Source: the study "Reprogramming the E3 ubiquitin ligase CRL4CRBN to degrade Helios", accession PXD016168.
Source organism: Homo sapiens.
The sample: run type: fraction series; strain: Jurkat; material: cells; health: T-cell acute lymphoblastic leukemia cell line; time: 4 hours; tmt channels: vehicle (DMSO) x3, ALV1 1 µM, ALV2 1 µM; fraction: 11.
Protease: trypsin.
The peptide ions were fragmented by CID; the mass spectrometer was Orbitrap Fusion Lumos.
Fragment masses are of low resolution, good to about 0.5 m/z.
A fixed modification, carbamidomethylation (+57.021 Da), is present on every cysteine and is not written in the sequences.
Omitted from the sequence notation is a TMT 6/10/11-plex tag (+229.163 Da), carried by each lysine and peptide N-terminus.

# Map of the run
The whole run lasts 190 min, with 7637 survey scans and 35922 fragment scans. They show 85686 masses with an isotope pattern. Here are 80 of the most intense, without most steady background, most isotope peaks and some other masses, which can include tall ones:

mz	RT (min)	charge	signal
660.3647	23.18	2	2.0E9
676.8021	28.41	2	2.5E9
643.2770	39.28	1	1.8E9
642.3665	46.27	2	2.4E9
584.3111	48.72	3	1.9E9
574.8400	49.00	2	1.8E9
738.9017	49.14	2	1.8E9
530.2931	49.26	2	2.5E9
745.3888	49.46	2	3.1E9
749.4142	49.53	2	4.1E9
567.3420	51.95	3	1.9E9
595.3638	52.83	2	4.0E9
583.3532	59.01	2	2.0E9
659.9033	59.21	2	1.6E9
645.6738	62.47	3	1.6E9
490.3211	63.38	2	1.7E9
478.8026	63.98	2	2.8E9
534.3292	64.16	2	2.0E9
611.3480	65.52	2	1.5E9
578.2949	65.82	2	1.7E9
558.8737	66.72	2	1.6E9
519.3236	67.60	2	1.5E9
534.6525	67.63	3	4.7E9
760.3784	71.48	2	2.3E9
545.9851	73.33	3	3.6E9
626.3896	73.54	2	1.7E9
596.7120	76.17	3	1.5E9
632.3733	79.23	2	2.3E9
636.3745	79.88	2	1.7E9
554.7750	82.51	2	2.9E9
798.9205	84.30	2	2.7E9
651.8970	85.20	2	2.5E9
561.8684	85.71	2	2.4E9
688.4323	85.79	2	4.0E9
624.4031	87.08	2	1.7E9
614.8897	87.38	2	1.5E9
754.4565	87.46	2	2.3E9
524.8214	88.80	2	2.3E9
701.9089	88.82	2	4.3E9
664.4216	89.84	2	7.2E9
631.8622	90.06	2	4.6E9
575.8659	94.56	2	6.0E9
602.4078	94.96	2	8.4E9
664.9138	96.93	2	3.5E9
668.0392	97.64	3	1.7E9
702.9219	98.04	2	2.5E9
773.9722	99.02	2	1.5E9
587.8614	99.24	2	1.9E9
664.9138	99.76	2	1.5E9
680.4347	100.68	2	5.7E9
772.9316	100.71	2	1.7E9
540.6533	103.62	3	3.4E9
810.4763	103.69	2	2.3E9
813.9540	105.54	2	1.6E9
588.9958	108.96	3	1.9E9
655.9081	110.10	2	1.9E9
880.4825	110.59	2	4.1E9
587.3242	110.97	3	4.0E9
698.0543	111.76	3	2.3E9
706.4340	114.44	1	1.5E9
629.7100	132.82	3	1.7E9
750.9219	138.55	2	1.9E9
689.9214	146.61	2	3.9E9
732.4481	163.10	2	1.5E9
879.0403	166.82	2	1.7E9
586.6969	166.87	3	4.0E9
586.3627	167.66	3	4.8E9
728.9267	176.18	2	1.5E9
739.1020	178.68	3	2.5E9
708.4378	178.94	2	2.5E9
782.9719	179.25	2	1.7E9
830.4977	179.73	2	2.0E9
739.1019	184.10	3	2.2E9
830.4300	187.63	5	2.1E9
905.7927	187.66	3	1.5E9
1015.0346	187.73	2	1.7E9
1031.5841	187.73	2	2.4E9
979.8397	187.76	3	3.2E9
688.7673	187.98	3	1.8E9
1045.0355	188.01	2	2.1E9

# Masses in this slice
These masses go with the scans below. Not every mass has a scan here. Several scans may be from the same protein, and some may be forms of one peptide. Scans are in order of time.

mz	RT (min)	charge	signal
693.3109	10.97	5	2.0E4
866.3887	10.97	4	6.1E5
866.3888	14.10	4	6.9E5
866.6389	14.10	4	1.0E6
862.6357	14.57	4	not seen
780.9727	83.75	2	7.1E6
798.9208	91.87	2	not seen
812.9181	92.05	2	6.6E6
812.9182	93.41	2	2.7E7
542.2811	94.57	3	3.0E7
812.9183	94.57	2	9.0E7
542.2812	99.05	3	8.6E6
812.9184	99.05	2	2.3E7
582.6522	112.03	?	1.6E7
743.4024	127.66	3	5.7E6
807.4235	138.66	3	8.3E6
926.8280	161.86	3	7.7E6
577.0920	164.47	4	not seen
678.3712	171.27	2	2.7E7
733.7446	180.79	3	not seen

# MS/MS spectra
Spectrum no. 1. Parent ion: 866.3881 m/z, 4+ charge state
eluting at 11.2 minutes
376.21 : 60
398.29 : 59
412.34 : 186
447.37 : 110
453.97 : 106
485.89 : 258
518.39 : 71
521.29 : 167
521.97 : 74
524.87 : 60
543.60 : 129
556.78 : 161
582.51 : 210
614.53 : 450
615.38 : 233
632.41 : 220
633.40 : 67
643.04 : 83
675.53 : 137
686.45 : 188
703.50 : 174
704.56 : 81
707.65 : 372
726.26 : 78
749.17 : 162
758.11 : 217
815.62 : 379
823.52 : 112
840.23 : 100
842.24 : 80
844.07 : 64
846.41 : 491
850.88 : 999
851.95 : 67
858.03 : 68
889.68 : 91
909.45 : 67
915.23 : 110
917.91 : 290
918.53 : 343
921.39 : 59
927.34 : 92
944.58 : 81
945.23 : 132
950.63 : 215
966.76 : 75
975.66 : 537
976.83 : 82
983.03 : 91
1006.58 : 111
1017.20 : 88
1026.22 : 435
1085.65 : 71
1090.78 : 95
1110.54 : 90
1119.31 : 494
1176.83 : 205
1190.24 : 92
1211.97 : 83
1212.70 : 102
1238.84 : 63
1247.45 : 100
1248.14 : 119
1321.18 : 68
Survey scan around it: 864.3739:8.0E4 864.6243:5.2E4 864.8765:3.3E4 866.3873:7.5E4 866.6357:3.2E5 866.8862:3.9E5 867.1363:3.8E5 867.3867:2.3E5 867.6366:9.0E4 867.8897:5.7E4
What it could be:
  QAGEAHM[+15.9949]AADGETNGSCENSDASSHANAAK [99%]
Protein: Histone-lysine N-methyltransferase EHMT1 (EHMT1, Q9H9B1)
Fragment assignments: 614.53 b10++; 707.65 b12++; 917.91 y16++; 485.89 b7++; 632.41 y4; 758.11 b13++; 686.45 b5; 412.34 b6++ or b2-NH3; 703.50 y5; 521.29 b8++; 556.78 b9++; 823.52 b6 or y6-NH3; 447.37 y2; 1247.45 y23++; 889.68 y15++; 643.04 b11++; 1211.97 y22++; 704.56 y5 iso1; 518.39 y3; 1085.65 y9; 633.40 y4 iso1; 376.21 y1

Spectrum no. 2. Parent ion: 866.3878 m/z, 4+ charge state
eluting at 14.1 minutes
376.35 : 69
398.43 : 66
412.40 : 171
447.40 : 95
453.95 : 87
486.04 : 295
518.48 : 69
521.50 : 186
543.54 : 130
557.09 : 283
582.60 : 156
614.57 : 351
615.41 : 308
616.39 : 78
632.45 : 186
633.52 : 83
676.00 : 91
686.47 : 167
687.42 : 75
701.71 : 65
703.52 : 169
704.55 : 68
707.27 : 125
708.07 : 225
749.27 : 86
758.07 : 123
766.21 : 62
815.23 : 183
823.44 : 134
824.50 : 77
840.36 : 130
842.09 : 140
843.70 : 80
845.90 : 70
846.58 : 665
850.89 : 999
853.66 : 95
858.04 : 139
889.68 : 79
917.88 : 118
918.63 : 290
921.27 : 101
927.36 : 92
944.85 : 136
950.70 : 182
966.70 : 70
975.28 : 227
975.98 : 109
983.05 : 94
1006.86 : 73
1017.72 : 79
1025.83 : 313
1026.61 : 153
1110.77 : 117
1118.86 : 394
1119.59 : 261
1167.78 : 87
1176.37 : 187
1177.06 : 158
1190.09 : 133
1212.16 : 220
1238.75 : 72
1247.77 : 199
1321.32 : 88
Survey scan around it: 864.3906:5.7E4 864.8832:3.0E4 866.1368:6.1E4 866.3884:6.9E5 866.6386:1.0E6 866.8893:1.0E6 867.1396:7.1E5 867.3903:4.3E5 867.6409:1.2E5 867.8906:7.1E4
The same precursor as scan 1, but 3 min later. Recurring here: that scan's b13++, y1, y2, y3, y4, y5, y15++ and y16++.
What it could be:
  QAGEAHM[+15.9949]AADGETNGSCENSDASSHANAAK [99%]
Protein: Histone-lysine N-methyltransferase EHMT1 (EHMT1, Q9H9B1)
Fragment assignments: 1118.86 y20++; 614.57 b10++; 1025.83 y18++; 486.04 b7++; 557.09 b9++; 975.28 y17++; 1176.37 y21++; 521.50 b8++; 632.45 y4; 412.40 b6++ or b2-NH3; 703.52 y5; 686.47 b5; 823.44 b6; 543.54 y9++; 758.07 b13++; 917.88 y16++; 447.40 y2; 633.52 y4 iso1; 843.70 b15++; 889.68 y15++; 824.50 b6 iso1; 687.42 b5 iso1; 845.90 y14++; 376.35 y1; 518.48 y3; 704.55 y5 iso1; 701.71 y12++; 766.21 y13++

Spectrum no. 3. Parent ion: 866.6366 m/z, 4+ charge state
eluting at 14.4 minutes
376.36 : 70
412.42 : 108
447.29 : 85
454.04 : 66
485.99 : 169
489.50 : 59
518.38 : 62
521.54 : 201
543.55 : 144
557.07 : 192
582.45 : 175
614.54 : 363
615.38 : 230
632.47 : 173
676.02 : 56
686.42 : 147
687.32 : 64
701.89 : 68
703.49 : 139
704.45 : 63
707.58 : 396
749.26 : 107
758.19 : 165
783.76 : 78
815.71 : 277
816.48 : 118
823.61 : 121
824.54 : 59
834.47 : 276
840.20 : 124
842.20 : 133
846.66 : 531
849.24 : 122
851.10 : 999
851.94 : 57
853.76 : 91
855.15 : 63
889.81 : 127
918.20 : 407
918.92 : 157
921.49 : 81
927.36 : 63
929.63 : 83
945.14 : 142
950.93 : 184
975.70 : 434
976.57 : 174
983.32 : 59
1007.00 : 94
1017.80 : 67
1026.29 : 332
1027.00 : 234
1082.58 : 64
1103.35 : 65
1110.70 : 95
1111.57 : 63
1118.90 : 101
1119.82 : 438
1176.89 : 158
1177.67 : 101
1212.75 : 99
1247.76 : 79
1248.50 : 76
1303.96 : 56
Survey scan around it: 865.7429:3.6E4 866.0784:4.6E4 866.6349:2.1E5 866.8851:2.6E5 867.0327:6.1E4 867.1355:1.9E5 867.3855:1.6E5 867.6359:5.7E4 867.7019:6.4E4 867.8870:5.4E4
Compared with scan 1, this peptide measures about 0.99 Da heavier. The peaks in common include scan 1's y1, y2, y3, y4, y5, y15++, y16++ and y23++.
What it could be:
  QAGEAHM[+15.9949]AADGETN[+0.9840]GSCENSDASSHANAAK [55%]
  QAGEAHM[+15.9949]AADGETNGSCEN[+0.9840]SDASSHANAAK [30%]
The peaks do not settle the modification site.
Protein: Histone-lysine N-methyltransferase EHMT1 (EHMT1, Q9H9B1)
Fragment assignments for the leading candidate: 975.70 y17++; 918.20 y16++; 707.58 b12++; 614.54 b10++ or y4-H2O; 1026.29 y18++; 815.71 b14++; 521.54 b8++; 557.07 b9++; 632.47 y4; 485.99 b7++; 758.19 b13++; 1176.89 y21++; 686.42 b5; 543.55 y9++; 703.49 y5; 889.81 y15++; 823.61 b6; 412.42 b6++ or b2-NH3; 1118.90 y20++; 447.29 y2; 1247.76 y23++; 376.36 y1; 687.32 b5 iso1; 927.36 y7; 704.45 y5 iso1; 518.38 y3; 824.54 b6 iso1

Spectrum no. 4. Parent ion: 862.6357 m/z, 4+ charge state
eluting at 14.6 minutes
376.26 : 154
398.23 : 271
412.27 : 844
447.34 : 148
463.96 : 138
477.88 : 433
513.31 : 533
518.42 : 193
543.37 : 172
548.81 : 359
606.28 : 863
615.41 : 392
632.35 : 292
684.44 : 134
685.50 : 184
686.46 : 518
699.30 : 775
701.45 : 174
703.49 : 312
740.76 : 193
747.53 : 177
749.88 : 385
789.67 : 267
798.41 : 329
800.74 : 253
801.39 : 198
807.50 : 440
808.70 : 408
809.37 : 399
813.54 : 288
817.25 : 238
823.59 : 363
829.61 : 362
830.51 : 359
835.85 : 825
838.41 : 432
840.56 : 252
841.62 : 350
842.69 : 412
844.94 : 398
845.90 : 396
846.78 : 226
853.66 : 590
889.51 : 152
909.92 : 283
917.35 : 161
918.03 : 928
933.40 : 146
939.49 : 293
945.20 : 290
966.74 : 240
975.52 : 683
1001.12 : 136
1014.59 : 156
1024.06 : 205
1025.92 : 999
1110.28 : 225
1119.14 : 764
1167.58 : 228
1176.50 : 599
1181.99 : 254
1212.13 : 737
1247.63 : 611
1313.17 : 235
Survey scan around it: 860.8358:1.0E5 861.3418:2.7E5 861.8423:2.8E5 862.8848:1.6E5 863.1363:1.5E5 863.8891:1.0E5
Compared with scan 2, the neutral mass is about 15.01 Da lighter. Shared peaks include that scan's y9++, y12++, y15++, y16++, y17++, y18++, y20++ and y21++. Shifted by that mass, divided by the ion's charge: scan 2's b15++ to 835.85.
What it could be:
  QAGEAHMAADGETN[+0.9840]GSCENSDASSHANAAK [98%]
Protein: Histone-lysine N-methyltransferase EHMT1 (EHMT1, Q9H9B1)
Fragment assignments: 1025.92 y18++; 918.03 y16++; 412.27 b6++ or b2-NH3; 835.85 b15++; 1119.14 y20++; 1212.13 y22++; 975.52 y17++; 1247.63 y23++; 1176.50 y21++; 513.31 b8++; 686.46 b5; 807.50 b14++; 477.88 b7++; 615.41 b4; 749.88 b13++; 823.59 b6; 548.81 b9++; 703.49 y5; 632.35 y4; 1181.99 b21++; 840.56 y6; 966.74 y17-H2O++; 1313.17 y24++; 1110.28 y20-H2O++; 1024.06 b18++; 518.42 y3; 685.50 y5-H2O; 701.45 y12++; 543.37 y9++; 1014.59 y8; 376.26 y1; 889.51 y15++; 447.34 y2

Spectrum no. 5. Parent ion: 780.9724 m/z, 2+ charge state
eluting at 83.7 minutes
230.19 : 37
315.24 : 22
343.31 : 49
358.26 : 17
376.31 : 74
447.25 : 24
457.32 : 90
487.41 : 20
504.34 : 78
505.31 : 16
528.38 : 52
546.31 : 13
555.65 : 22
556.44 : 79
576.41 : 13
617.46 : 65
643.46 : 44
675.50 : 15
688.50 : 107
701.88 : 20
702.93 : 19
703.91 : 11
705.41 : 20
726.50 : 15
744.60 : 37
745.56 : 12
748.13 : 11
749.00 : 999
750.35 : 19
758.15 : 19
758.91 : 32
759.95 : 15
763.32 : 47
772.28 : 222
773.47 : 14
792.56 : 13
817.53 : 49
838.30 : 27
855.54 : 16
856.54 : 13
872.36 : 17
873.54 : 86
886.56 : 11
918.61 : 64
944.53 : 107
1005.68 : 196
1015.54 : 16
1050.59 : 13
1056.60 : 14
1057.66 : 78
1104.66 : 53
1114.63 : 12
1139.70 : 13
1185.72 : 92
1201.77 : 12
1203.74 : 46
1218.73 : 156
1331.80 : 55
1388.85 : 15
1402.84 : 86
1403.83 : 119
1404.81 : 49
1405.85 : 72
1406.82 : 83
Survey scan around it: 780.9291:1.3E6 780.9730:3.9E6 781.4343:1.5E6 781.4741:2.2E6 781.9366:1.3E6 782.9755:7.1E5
What it could be:
  LNVSTEALQK [99%]
Protein: Breast cancer type 2 susceptibility protein (BRCA2, P51587)
Fragment assignments: 772.28 prec-H2O++; 1005.68 y7; 1218.73 y9; 688.50 y4; 944.53 b7; 1185.72 b9; 457.32 b2; 873.54 b6; 556.44 b3; 1057.66 b8; 504.34 y2; 376.31 y1; 617.46 y3; 918.61 y6; 1104.66 y8; 528.38 a3; 343.31 b1; 817.53 y5; 643.46 b4; 744.60 b5; 315.24 a1; 505.31 y2 iso1; 855.54 b6-H2O; 726.50 b5-H2O; 745.56 b5 iso1

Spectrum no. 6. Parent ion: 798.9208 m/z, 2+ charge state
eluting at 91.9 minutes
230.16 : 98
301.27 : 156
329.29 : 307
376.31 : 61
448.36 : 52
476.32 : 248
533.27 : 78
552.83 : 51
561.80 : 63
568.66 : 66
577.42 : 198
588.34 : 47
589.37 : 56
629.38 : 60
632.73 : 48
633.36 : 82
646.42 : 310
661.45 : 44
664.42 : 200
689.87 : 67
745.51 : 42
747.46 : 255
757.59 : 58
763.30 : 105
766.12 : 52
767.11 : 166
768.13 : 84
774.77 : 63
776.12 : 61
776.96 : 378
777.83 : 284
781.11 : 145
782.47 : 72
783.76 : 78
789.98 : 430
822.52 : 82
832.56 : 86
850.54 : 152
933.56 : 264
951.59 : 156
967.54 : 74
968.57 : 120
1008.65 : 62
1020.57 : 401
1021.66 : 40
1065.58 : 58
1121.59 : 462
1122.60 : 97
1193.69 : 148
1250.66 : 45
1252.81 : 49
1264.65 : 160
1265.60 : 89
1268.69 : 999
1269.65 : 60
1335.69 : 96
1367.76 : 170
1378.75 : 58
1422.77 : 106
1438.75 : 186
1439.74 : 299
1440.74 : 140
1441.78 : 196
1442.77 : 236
What it could be:
  VFTSWTGGGAAASR [99%]
Protein: Protease 1 (P15636, Achromobacter lyticus), a common contaminant
Fragment assignments: 1268.69 y13; 1121.59 y12; 789.98 prec-H2O++; 1020.57 y11; 646.42 y8; 329.29 b1; 933.56 y10 or b6-H2O; 747.46 y9; 476.32 b2; 664.42 b4; 577.42 b3; 1264.65 b11; 301.27 a1; 951.59 b6; 850.54 b5; 1193.69 b10; 1422.77 b13; 1335.69 b12; 1265.60 b11 iso1; 832.56 b5-H2O; 822.52 a5; 1008.65 b7; 629.38 y8-NH3; 1269.65 y13 iso1; 1065.58 b8; 589.37 y7; 448.36 a2; 1250.66 y13-H2O; 1021.66 y11 iso1

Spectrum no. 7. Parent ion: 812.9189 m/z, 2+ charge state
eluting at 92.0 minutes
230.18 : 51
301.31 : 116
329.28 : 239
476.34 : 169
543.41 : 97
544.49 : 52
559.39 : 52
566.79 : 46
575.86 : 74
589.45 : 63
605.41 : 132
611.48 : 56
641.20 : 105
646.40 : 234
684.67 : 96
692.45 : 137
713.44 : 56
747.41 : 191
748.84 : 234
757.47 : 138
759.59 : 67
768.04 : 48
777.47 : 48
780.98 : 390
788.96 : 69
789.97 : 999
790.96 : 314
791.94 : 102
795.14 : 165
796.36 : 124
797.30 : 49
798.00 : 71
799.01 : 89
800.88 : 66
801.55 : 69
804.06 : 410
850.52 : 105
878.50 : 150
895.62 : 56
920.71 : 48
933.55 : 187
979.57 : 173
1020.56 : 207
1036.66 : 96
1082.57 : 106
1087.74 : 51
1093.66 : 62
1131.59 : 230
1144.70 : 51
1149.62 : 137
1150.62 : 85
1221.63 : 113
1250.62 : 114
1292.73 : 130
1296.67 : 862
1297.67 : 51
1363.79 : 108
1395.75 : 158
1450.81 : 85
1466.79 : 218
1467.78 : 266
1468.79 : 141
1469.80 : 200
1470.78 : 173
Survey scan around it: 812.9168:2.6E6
Against scan 6, the neutral mass is about 28.00 Da heavier. The peaks in common include that scan's b1, b2, y7, y8, y9 and y11. Shifted by that mass: scan 6's b3 to 605.41, b4 to 692.45, b5 to 878.50, b6 to 979.57, b7 to 1036.66.
What it could be:
  VFT[+27.9949]SWTGGGAAASR [90%]
Protein: Protease 1 (P15636, Achromobacter lyticus), a common contaminant
Fragment assignments: 1296.67 y13; 804.06 prec-H2O++; 329.28 b1; 646.40 y8; 1131.59 y12-H2O; 1020.56 y11; 747.41 y9; 933.55 y10; 979.57 b6; 476.34 b2; 878.50 b5; 692.45 b4; 1149.62 y12; 605.41 b3; 1292.73 b11; 301.31 a1; 1221.63 b10; 1363.79 b12; 850.52 a5; 1036.66 b7; 1450.81 b13; 589.45 y7; 1093.66 b8; 1297.67 y13 iso1

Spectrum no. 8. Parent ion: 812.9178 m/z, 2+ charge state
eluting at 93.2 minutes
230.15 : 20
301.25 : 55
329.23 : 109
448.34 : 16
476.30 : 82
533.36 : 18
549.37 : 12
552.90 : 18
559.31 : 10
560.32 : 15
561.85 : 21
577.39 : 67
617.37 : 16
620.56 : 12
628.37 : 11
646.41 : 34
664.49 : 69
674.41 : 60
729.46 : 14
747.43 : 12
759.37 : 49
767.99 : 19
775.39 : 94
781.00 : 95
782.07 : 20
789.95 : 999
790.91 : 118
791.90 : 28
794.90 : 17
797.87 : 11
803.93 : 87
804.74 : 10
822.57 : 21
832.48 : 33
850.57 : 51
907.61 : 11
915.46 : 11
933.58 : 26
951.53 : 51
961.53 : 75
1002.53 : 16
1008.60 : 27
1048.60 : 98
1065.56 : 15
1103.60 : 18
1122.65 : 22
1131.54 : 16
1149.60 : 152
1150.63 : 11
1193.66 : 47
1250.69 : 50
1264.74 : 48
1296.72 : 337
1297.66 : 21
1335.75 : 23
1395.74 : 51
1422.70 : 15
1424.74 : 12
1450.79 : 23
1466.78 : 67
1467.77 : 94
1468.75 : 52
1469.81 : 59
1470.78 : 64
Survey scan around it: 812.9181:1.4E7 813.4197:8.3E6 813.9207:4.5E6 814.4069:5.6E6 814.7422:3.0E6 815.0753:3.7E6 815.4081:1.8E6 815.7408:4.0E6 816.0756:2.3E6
The same precursor as scan 7. A modification may sit on another residue here, which would move the fragments between the two sites. The peaks in common include that scan's b1, b2, b13, y12 and y13.
What it could be:
  VFTSWTGGGAAAS[+27.9949]R [85%]
  other [15%]
Protein: Protease 1 (P15636, Achromobacter lyticus), a common contaminant
Fragment assignments: 1296.72 y13; 1149.60 y12; 329.23 b1; 1048.60 y11; 775.39 y9; 803.93 prec-H2O++; 476.30 b2; 961.53 y10; 664.49 b4; 577.39 b3; 674.41 y8; 301.25 a1; 850.57 b5; 951.53 b6; 1264.74 b11; 1193.66 b10; 646.41 b4-H2O; 832.48 b5-H2O; 1008.60 b7; 933.58 b6-H2O; 1450.79 b13; 1335.75 b12; 1122.65 b9; 822.57 a5; 1297.66 y13 iso1; 448.34 a2; 560.32 y6; 1150.63 y12 iso1

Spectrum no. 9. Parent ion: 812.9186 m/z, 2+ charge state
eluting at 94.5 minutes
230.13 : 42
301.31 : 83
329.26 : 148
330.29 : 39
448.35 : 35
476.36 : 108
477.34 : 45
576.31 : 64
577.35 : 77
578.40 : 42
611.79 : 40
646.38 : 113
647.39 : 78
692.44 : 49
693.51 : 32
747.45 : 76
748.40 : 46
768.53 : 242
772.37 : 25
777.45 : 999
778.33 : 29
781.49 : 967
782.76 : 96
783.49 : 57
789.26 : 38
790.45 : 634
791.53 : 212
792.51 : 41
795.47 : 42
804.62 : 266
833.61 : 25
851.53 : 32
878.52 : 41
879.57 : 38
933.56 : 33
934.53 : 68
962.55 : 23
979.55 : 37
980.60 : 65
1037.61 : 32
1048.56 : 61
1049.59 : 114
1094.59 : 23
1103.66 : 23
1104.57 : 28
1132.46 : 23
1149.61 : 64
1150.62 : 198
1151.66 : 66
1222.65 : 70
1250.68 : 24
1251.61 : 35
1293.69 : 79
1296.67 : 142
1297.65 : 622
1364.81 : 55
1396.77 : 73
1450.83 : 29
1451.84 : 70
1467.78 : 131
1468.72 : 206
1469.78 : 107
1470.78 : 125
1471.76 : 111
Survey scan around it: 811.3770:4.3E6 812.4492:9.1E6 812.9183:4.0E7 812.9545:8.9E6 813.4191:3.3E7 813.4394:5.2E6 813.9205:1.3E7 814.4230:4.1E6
Same precursor as scan 7, but 3 min later. A modification may sit on another residue here, which would move the fragments between the two sites. The peaks in common include scan 7's b5, b6, b13, y8, y9, y10, y12 and y13.
What it could be:
  VFTS[+27.9949]WTGGGAAASR [90%]
Protein: Protease 1 (P15636, Achromobacter lyticus), a common contaminant
Fragment assignments: 1150.62 b9; 329.26 b1; 1296.67 y13; 646.38 y8; 476.36 b2; 301.31 a1; 577.35 b3; 747.45 y9; 1151.66 b9 iso1; 1149.61 y12; 1048.56 y11; 692.44 b4; 748.40 y9 iso1; 477.34 b2 iso1; 878.52 b5; 979.55 b6; 448.35 a2; 933.56 y10; 1450.83 b13; 962.55 b6-NH3

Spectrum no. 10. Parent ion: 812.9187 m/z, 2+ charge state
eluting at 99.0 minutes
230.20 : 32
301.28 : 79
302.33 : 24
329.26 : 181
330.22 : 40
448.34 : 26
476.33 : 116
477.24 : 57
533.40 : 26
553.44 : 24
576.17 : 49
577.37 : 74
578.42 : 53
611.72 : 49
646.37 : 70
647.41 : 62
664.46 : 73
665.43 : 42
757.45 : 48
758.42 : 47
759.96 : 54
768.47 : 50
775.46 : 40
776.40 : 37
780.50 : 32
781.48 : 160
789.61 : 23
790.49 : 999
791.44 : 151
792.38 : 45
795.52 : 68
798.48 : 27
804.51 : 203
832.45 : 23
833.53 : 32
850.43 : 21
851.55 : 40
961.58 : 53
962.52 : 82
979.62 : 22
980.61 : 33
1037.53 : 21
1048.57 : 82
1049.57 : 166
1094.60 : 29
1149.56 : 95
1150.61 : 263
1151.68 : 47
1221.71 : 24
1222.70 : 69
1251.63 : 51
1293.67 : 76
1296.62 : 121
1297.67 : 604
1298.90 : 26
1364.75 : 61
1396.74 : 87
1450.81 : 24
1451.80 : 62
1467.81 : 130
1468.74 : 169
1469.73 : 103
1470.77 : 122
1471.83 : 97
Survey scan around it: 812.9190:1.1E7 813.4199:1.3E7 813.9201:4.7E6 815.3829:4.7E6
Same precursor as scan 9, but 4 min later. A modification may sit on another residue here, which would move the fragments between the two sites. Recurring here: that scan's b2, b3, b6, b9, b13, y11, y12 and y13.
What it could be:
  VFTSWT[+27.9949]GGGAAASR [90%]
Protein: Protease 1 (P15636, Achromobacter lyticus), a common contaminant
Fragment assignments: 1150.61 b9; 329.26 b1; 1296.62 y13; 476.33 b2; 1149.56 y12; 962.52 b6-NH3; 1048.57 y11; 301.28 a1; 577.37 b3; 664.46 b4; 757.45 y9-H2O; 1151.68 b9 iso1; 665.43 b4 iso1; 775.46 y9; 448.34 a2; 1450.81 b13; 1221.71 b10; 832.45 b5-H2O; 979.62 b6; 850.43 b5

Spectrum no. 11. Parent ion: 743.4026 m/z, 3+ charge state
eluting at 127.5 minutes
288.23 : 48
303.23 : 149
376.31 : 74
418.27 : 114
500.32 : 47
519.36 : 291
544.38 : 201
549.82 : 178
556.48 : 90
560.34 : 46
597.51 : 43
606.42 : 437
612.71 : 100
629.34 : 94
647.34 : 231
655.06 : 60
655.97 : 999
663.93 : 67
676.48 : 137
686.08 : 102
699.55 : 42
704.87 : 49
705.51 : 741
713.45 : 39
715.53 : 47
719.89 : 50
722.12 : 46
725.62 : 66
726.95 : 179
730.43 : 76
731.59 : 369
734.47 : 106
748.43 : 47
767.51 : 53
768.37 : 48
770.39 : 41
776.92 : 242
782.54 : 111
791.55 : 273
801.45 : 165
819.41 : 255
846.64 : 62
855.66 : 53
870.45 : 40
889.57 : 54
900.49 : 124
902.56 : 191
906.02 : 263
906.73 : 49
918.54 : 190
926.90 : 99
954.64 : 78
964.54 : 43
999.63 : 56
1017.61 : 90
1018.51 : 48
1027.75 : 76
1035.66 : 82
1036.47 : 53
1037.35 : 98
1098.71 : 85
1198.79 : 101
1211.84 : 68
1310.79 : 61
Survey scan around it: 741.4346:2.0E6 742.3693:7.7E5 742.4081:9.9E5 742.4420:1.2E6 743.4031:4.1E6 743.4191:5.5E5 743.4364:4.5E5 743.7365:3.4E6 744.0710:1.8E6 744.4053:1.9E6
What it could be:
  SNLPCTPVLVVATQTDQR [99%]
Protein: Rho-related GTP-binding protein RhoH (RHOH, Q15669)
Fragment assignments: 655.97 b10++; 705.51 b11++; 606.42 b9++; 519.36 y4; 791.55 b13++; 906.02 b15++; 819.41 y7; 647.34 y5; 544.38 b3; 902.56 b6; 918.54 y8; 549.82 b8++; 801.45 b5; 303.23 y2; 900.49 y8-H2O; 418.27 y3; 782.54 b13-H2O++; 629.34 y5-H2O; 1017.61 y9; 1098.71 b8; 954.64 b16-H2O++; 1027.75 b17++; 730.43 y6-H2O; 663.93 y12++; 846.64 b14-H2O++; 1310.79 b10; 655.06 y12-H2O++; 999.63 b7; 855.66 b14++; 1018.51 y9 iso1; 748.43 y6; 597.51 b9-H2O++

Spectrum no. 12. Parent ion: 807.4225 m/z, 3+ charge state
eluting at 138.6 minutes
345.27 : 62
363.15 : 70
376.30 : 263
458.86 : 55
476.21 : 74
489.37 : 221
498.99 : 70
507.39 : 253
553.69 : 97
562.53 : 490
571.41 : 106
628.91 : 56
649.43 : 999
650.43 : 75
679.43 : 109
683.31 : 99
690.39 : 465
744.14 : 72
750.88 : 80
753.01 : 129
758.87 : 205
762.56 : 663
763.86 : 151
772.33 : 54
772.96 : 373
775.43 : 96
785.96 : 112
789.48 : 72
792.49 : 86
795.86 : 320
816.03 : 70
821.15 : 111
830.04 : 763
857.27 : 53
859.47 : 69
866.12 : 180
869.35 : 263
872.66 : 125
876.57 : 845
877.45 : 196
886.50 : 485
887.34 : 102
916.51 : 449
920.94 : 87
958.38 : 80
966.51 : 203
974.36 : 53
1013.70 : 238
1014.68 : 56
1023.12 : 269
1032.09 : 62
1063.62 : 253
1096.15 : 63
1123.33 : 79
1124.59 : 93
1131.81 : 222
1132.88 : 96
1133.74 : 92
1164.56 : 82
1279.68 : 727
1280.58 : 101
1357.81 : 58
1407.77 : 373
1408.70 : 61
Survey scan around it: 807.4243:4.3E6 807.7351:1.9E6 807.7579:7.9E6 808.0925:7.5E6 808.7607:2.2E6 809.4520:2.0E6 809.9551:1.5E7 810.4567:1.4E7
What it could be:
  DETDLLFTDQHNICLK [99%]
Protein: Breast cancer type 2 susceptibility protein (BRCA2, P51587)
Fragment assignments: 649.43 y3; 876.57 y5; 830.04 b12++; 1279.68 b9; 762.56 y4; 886.50 b13++; 690.39 b4; 916.51 b6; 1407.77 b10; 772.96 b11++; 1023.12 b15++; 376.30 y1; 507.39 y6++; 1063.62 b7; 1013.70 y6; 489.37 y2; 966.51 b14++; 877.45 y5 iso1; 866.12 y12++; 763.86 b11-H2O++; 753.01 y10++; 821.15 b12-H2O++; 679.43 y9++; 571.41 y7++; 1280.58 b9 iso1; 775.43 a5; 1124.59 y7-NH3; 1164.56 b8; 650.43 y3 iso1; 744.14 y10-H2O++; 859.47 y5-NH3; 345.27 b1; 1408.70 b10 iso1; 1357.81 y9; 1014.68 y6 iso1; 628.91 y8++; 458.86 b6++; 974.36 y14++

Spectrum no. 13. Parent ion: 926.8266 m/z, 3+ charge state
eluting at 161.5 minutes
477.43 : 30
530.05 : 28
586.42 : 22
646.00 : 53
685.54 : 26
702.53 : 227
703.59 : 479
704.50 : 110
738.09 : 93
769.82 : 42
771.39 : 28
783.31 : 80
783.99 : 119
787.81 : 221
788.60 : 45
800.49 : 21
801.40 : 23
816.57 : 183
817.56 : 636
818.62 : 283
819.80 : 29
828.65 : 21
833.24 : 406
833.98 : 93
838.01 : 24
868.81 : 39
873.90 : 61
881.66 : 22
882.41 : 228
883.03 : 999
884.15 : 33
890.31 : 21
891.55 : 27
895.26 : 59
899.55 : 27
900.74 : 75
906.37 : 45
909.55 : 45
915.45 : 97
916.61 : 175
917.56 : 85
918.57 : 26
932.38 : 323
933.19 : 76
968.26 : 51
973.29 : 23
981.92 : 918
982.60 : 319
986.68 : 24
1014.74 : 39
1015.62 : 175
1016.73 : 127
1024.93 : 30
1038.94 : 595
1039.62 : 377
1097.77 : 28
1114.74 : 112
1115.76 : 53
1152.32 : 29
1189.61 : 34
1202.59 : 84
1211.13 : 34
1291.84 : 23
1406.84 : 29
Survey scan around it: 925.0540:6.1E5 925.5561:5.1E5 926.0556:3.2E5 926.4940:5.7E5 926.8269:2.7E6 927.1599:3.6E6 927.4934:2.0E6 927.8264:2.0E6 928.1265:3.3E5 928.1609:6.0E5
What it could be:
  GHFEAFGTLTDCVVVVN[+0.9840]PQTK [90%]
  GHFEAFGTLTDCVVVVNPQ[+0.9840]TK [10%]
The peaks do not settle the modification site.
Protein: Heterogeneous nuclear ribonucleoprotein A0 (HNRNPA0, Q13151)
Fragment assignments for the leading candidate: 981.92 b16++; 817.56 y5; 1038.94 b17++; 703.59 b11++; 833.24 b13++; 932.38 b15++; 818.62 y5 iso1; 882.41 b14++; 702.53 y4; 916.61 y6; 1015.62 y7; 1016.73 y7 iso1; 1114.74 y8; 917.56 y6 iso1; 1202.59 b20++; 646.00 b10++; 1115.76 y8 iso1; 1189.61 b9; 477.43 y2; 1097.77 y8-NH3; 771.39 b5; 899.55 y6-NH3; 685.54 y4-NH3; 800.49 y5-NH3

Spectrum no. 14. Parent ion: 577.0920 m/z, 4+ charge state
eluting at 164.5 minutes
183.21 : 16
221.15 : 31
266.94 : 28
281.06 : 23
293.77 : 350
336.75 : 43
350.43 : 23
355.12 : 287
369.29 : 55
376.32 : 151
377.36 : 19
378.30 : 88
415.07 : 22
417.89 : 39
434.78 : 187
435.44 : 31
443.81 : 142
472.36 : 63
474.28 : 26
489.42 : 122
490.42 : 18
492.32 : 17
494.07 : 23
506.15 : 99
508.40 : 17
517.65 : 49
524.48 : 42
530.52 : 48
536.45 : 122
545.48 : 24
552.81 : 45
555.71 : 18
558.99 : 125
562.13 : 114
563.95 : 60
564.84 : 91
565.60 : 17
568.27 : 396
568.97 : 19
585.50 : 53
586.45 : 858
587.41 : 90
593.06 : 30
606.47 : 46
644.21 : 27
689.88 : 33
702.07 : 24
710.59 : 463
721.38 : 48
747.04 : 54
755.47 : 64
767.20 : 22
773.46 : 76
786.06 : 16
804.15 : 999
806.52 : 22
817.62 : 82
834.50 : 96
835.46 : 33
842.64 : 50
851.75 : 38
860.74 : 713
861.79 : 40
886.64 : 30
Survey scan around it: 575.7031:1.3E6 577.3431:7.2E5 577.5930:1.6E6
What it could be:
  NQLSTLPVHLCNLPLK [99%]
Protein: DISP complex protein LRCH3 (LRCH3, Q96II8)
Fragment assignments: 804.15 b12++; 586.45 y3; 860.74 b13++; 710.59 y10++; 293.77 y3++; 376.32 y1; 443.81 b6++; 489.42 y2; 587.41 y3 iso1; 817.62 y12++; 773.46 b5; 755.47 b5-H2O; 747.04 b11++; 585.50 b3; 886.64 b6; 767.20 y11++; 377.36 y1 iso1; 490.42 y2 iso1

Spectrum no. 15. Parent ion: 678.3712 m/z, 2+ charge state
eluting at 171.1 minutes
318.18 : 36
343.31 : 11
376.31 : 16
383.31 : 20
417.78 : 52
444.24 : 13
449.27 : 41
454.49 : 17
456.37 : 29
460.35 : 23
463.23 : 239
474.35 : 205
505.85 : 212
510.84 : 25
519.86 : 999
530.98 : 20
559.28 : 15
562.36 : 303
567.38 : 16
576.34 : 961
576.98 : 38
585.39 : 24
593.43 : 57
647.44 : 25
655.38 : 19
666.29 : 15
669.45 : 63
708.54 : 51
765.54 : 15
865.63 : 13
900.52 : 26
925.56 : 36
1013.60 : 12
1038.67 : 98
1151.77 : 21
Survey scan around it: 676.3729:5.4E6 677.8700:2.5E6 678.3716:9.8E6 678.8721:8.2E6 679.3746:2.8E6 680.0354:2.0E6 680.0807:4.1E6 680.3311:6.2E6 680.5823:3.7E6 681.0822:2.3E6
What it could be:
  LIHDGCLLW [99%]
Protein: Rho guanine nucleotide exchange factor 2 (ARHGEF2, Q92974)
Fragment assignments: 519.86 b7++; 576.34 b8++; 463.23 b6++; 1038.67 b7; 669.45 prec-H2O++; 593.43 b3; 708.54 b4; 318.18 y2; 925.56 b6; 456.37 b2; 900.52 y7; 1151.77 b8; 383.31 b5++; 765.54 b5; 343.31 b1

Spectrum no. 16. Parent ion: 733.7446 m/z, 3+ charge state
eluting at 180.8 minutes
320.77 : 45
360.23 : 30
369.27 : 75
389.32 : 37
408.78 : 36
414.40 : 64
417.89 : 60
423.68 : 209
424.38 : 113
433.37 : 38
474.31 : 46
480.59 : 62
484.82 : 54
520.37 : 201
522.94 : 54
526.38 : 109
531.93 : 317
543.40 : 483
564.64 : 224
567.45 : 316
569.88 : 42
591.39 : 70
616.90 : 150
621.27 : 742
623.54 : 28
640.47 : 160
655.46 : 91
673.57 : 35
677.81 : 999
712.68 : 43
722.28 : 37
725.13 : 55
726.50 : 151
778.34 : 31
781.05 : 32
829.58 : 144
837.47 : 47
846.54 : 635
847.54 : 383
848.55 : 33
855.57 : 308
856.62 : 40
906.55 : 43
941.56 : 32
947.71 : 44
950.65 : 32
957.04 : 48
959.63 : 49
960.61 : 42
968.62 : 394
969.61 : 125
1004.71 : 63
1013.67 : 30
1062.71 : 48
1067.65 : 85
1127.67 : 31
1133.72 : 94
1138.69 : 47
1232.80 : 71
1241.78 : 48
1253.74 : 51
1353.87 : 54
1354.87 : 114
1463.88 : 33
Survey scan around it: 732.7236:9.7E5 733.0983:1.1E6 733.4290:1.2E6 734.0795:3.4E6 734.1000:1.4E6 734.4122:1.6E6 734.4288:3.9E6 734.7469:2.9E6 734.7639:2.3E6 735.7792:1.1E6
What it could be:
  GIQLADGGWLIPSNDGK [90%]
Protein: Breast cancer type 2 susceptibility protein (BRCA2, P51587)
Fragment assignments: 677.81 b11++; 621.27 b10++; 846.54 y6; 847.54 y6 iso1; 564.64 b9++; 423.68 y6++; 829.58 y6-NH3; 1353.87 b11; 959.63 y7; 957.04 y16++; 433.37 y2; 1127.67 b9

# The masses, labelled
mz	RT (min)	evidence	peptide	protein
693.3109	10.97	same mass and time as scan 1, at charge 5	QAGEAHM[+15.9949]AADGETNGSCENSDASSHANAAK	EHMT1
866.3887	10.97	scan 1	QAGEAHM[+15.9949]AADGETNGSCENSDASSHANAAK	EHMT1
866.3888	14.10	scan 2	QAGEAHM[+15.9949]AADGETNGSCENSDASSHANAAK	EHMT1
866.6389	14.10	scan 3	QAGEAHM[+15.9949]AADGETN[+0.9840]GSCENSDASSHANAAK (site uncertain)	EHMT1
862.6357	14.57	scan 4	QAGEAHMAADGETN[+0.9840]GSCENSDASSHANAAK	EHMT1
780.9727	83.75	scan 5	LNVSTEALQK	BRCA2
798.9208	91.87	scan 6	VFTSWTGGGAAASR	Protease 1 (P15636) of Achromobacter lyticus, a contaminant
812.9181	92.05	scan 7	VFT[+27.9949]SWTGGGAAASR	Protease 1 (P15636) of Achromobacter lyticus, a contaminant
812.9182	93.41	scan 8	VFTSWTGGGAAAS[+27.9949]R	Protease 1 (P15636) of Achromobacter lyticus, a contaminant
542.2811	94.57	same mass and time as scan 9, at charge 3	VFTS[+27.9949]WTGGGAAASR	Protease 1 (P15636) of Achromobacter lyticus, a contaminant
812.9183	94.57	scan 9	VFTS[+27.9949]WTGGGAAASR	Protease 1 (P15636) of Achromobacter lyticus, a contaminant
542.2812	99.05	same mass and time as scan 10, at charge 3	VFTSWT[+27.9949]GGGAAASR	Protease 1 (P15636) of Achromobacter lyticus, a contaminant
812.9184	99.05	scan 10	VFTSWT[+27.9949]GGGAAASR	Protease 1 (P15636) of Achromobacter lyticus, a contaminant
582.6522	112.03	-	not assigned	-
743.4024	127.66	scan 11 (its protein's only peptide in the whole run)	SNLPCTPVLVVATQTDQR	RHOH (rests on one peptide)
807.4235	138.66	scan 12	DETDLLFTDQHNICLK	BRCA2
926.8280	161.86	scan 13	GHFEAFGTLTDCVVVVN[+0.9840]PQTK (site uncertain)	HNRNPA0
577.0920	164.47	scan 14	NQLSTLPVHLCNLPLK	LRCH3
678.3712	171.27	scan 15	LIHDGCLLW	ARHGEF2
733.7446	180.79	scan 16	GIQLADGGWLIPSNDGK	BRCA2

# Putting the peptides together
- Scans 5, 12 and 16: 3 peptides of Breast cancer type 2 susceptibility protein (BRCA2, P51587). These scans cover residues 1227-1236, 1352-1367 and 2578-2594 of its 3418 residues.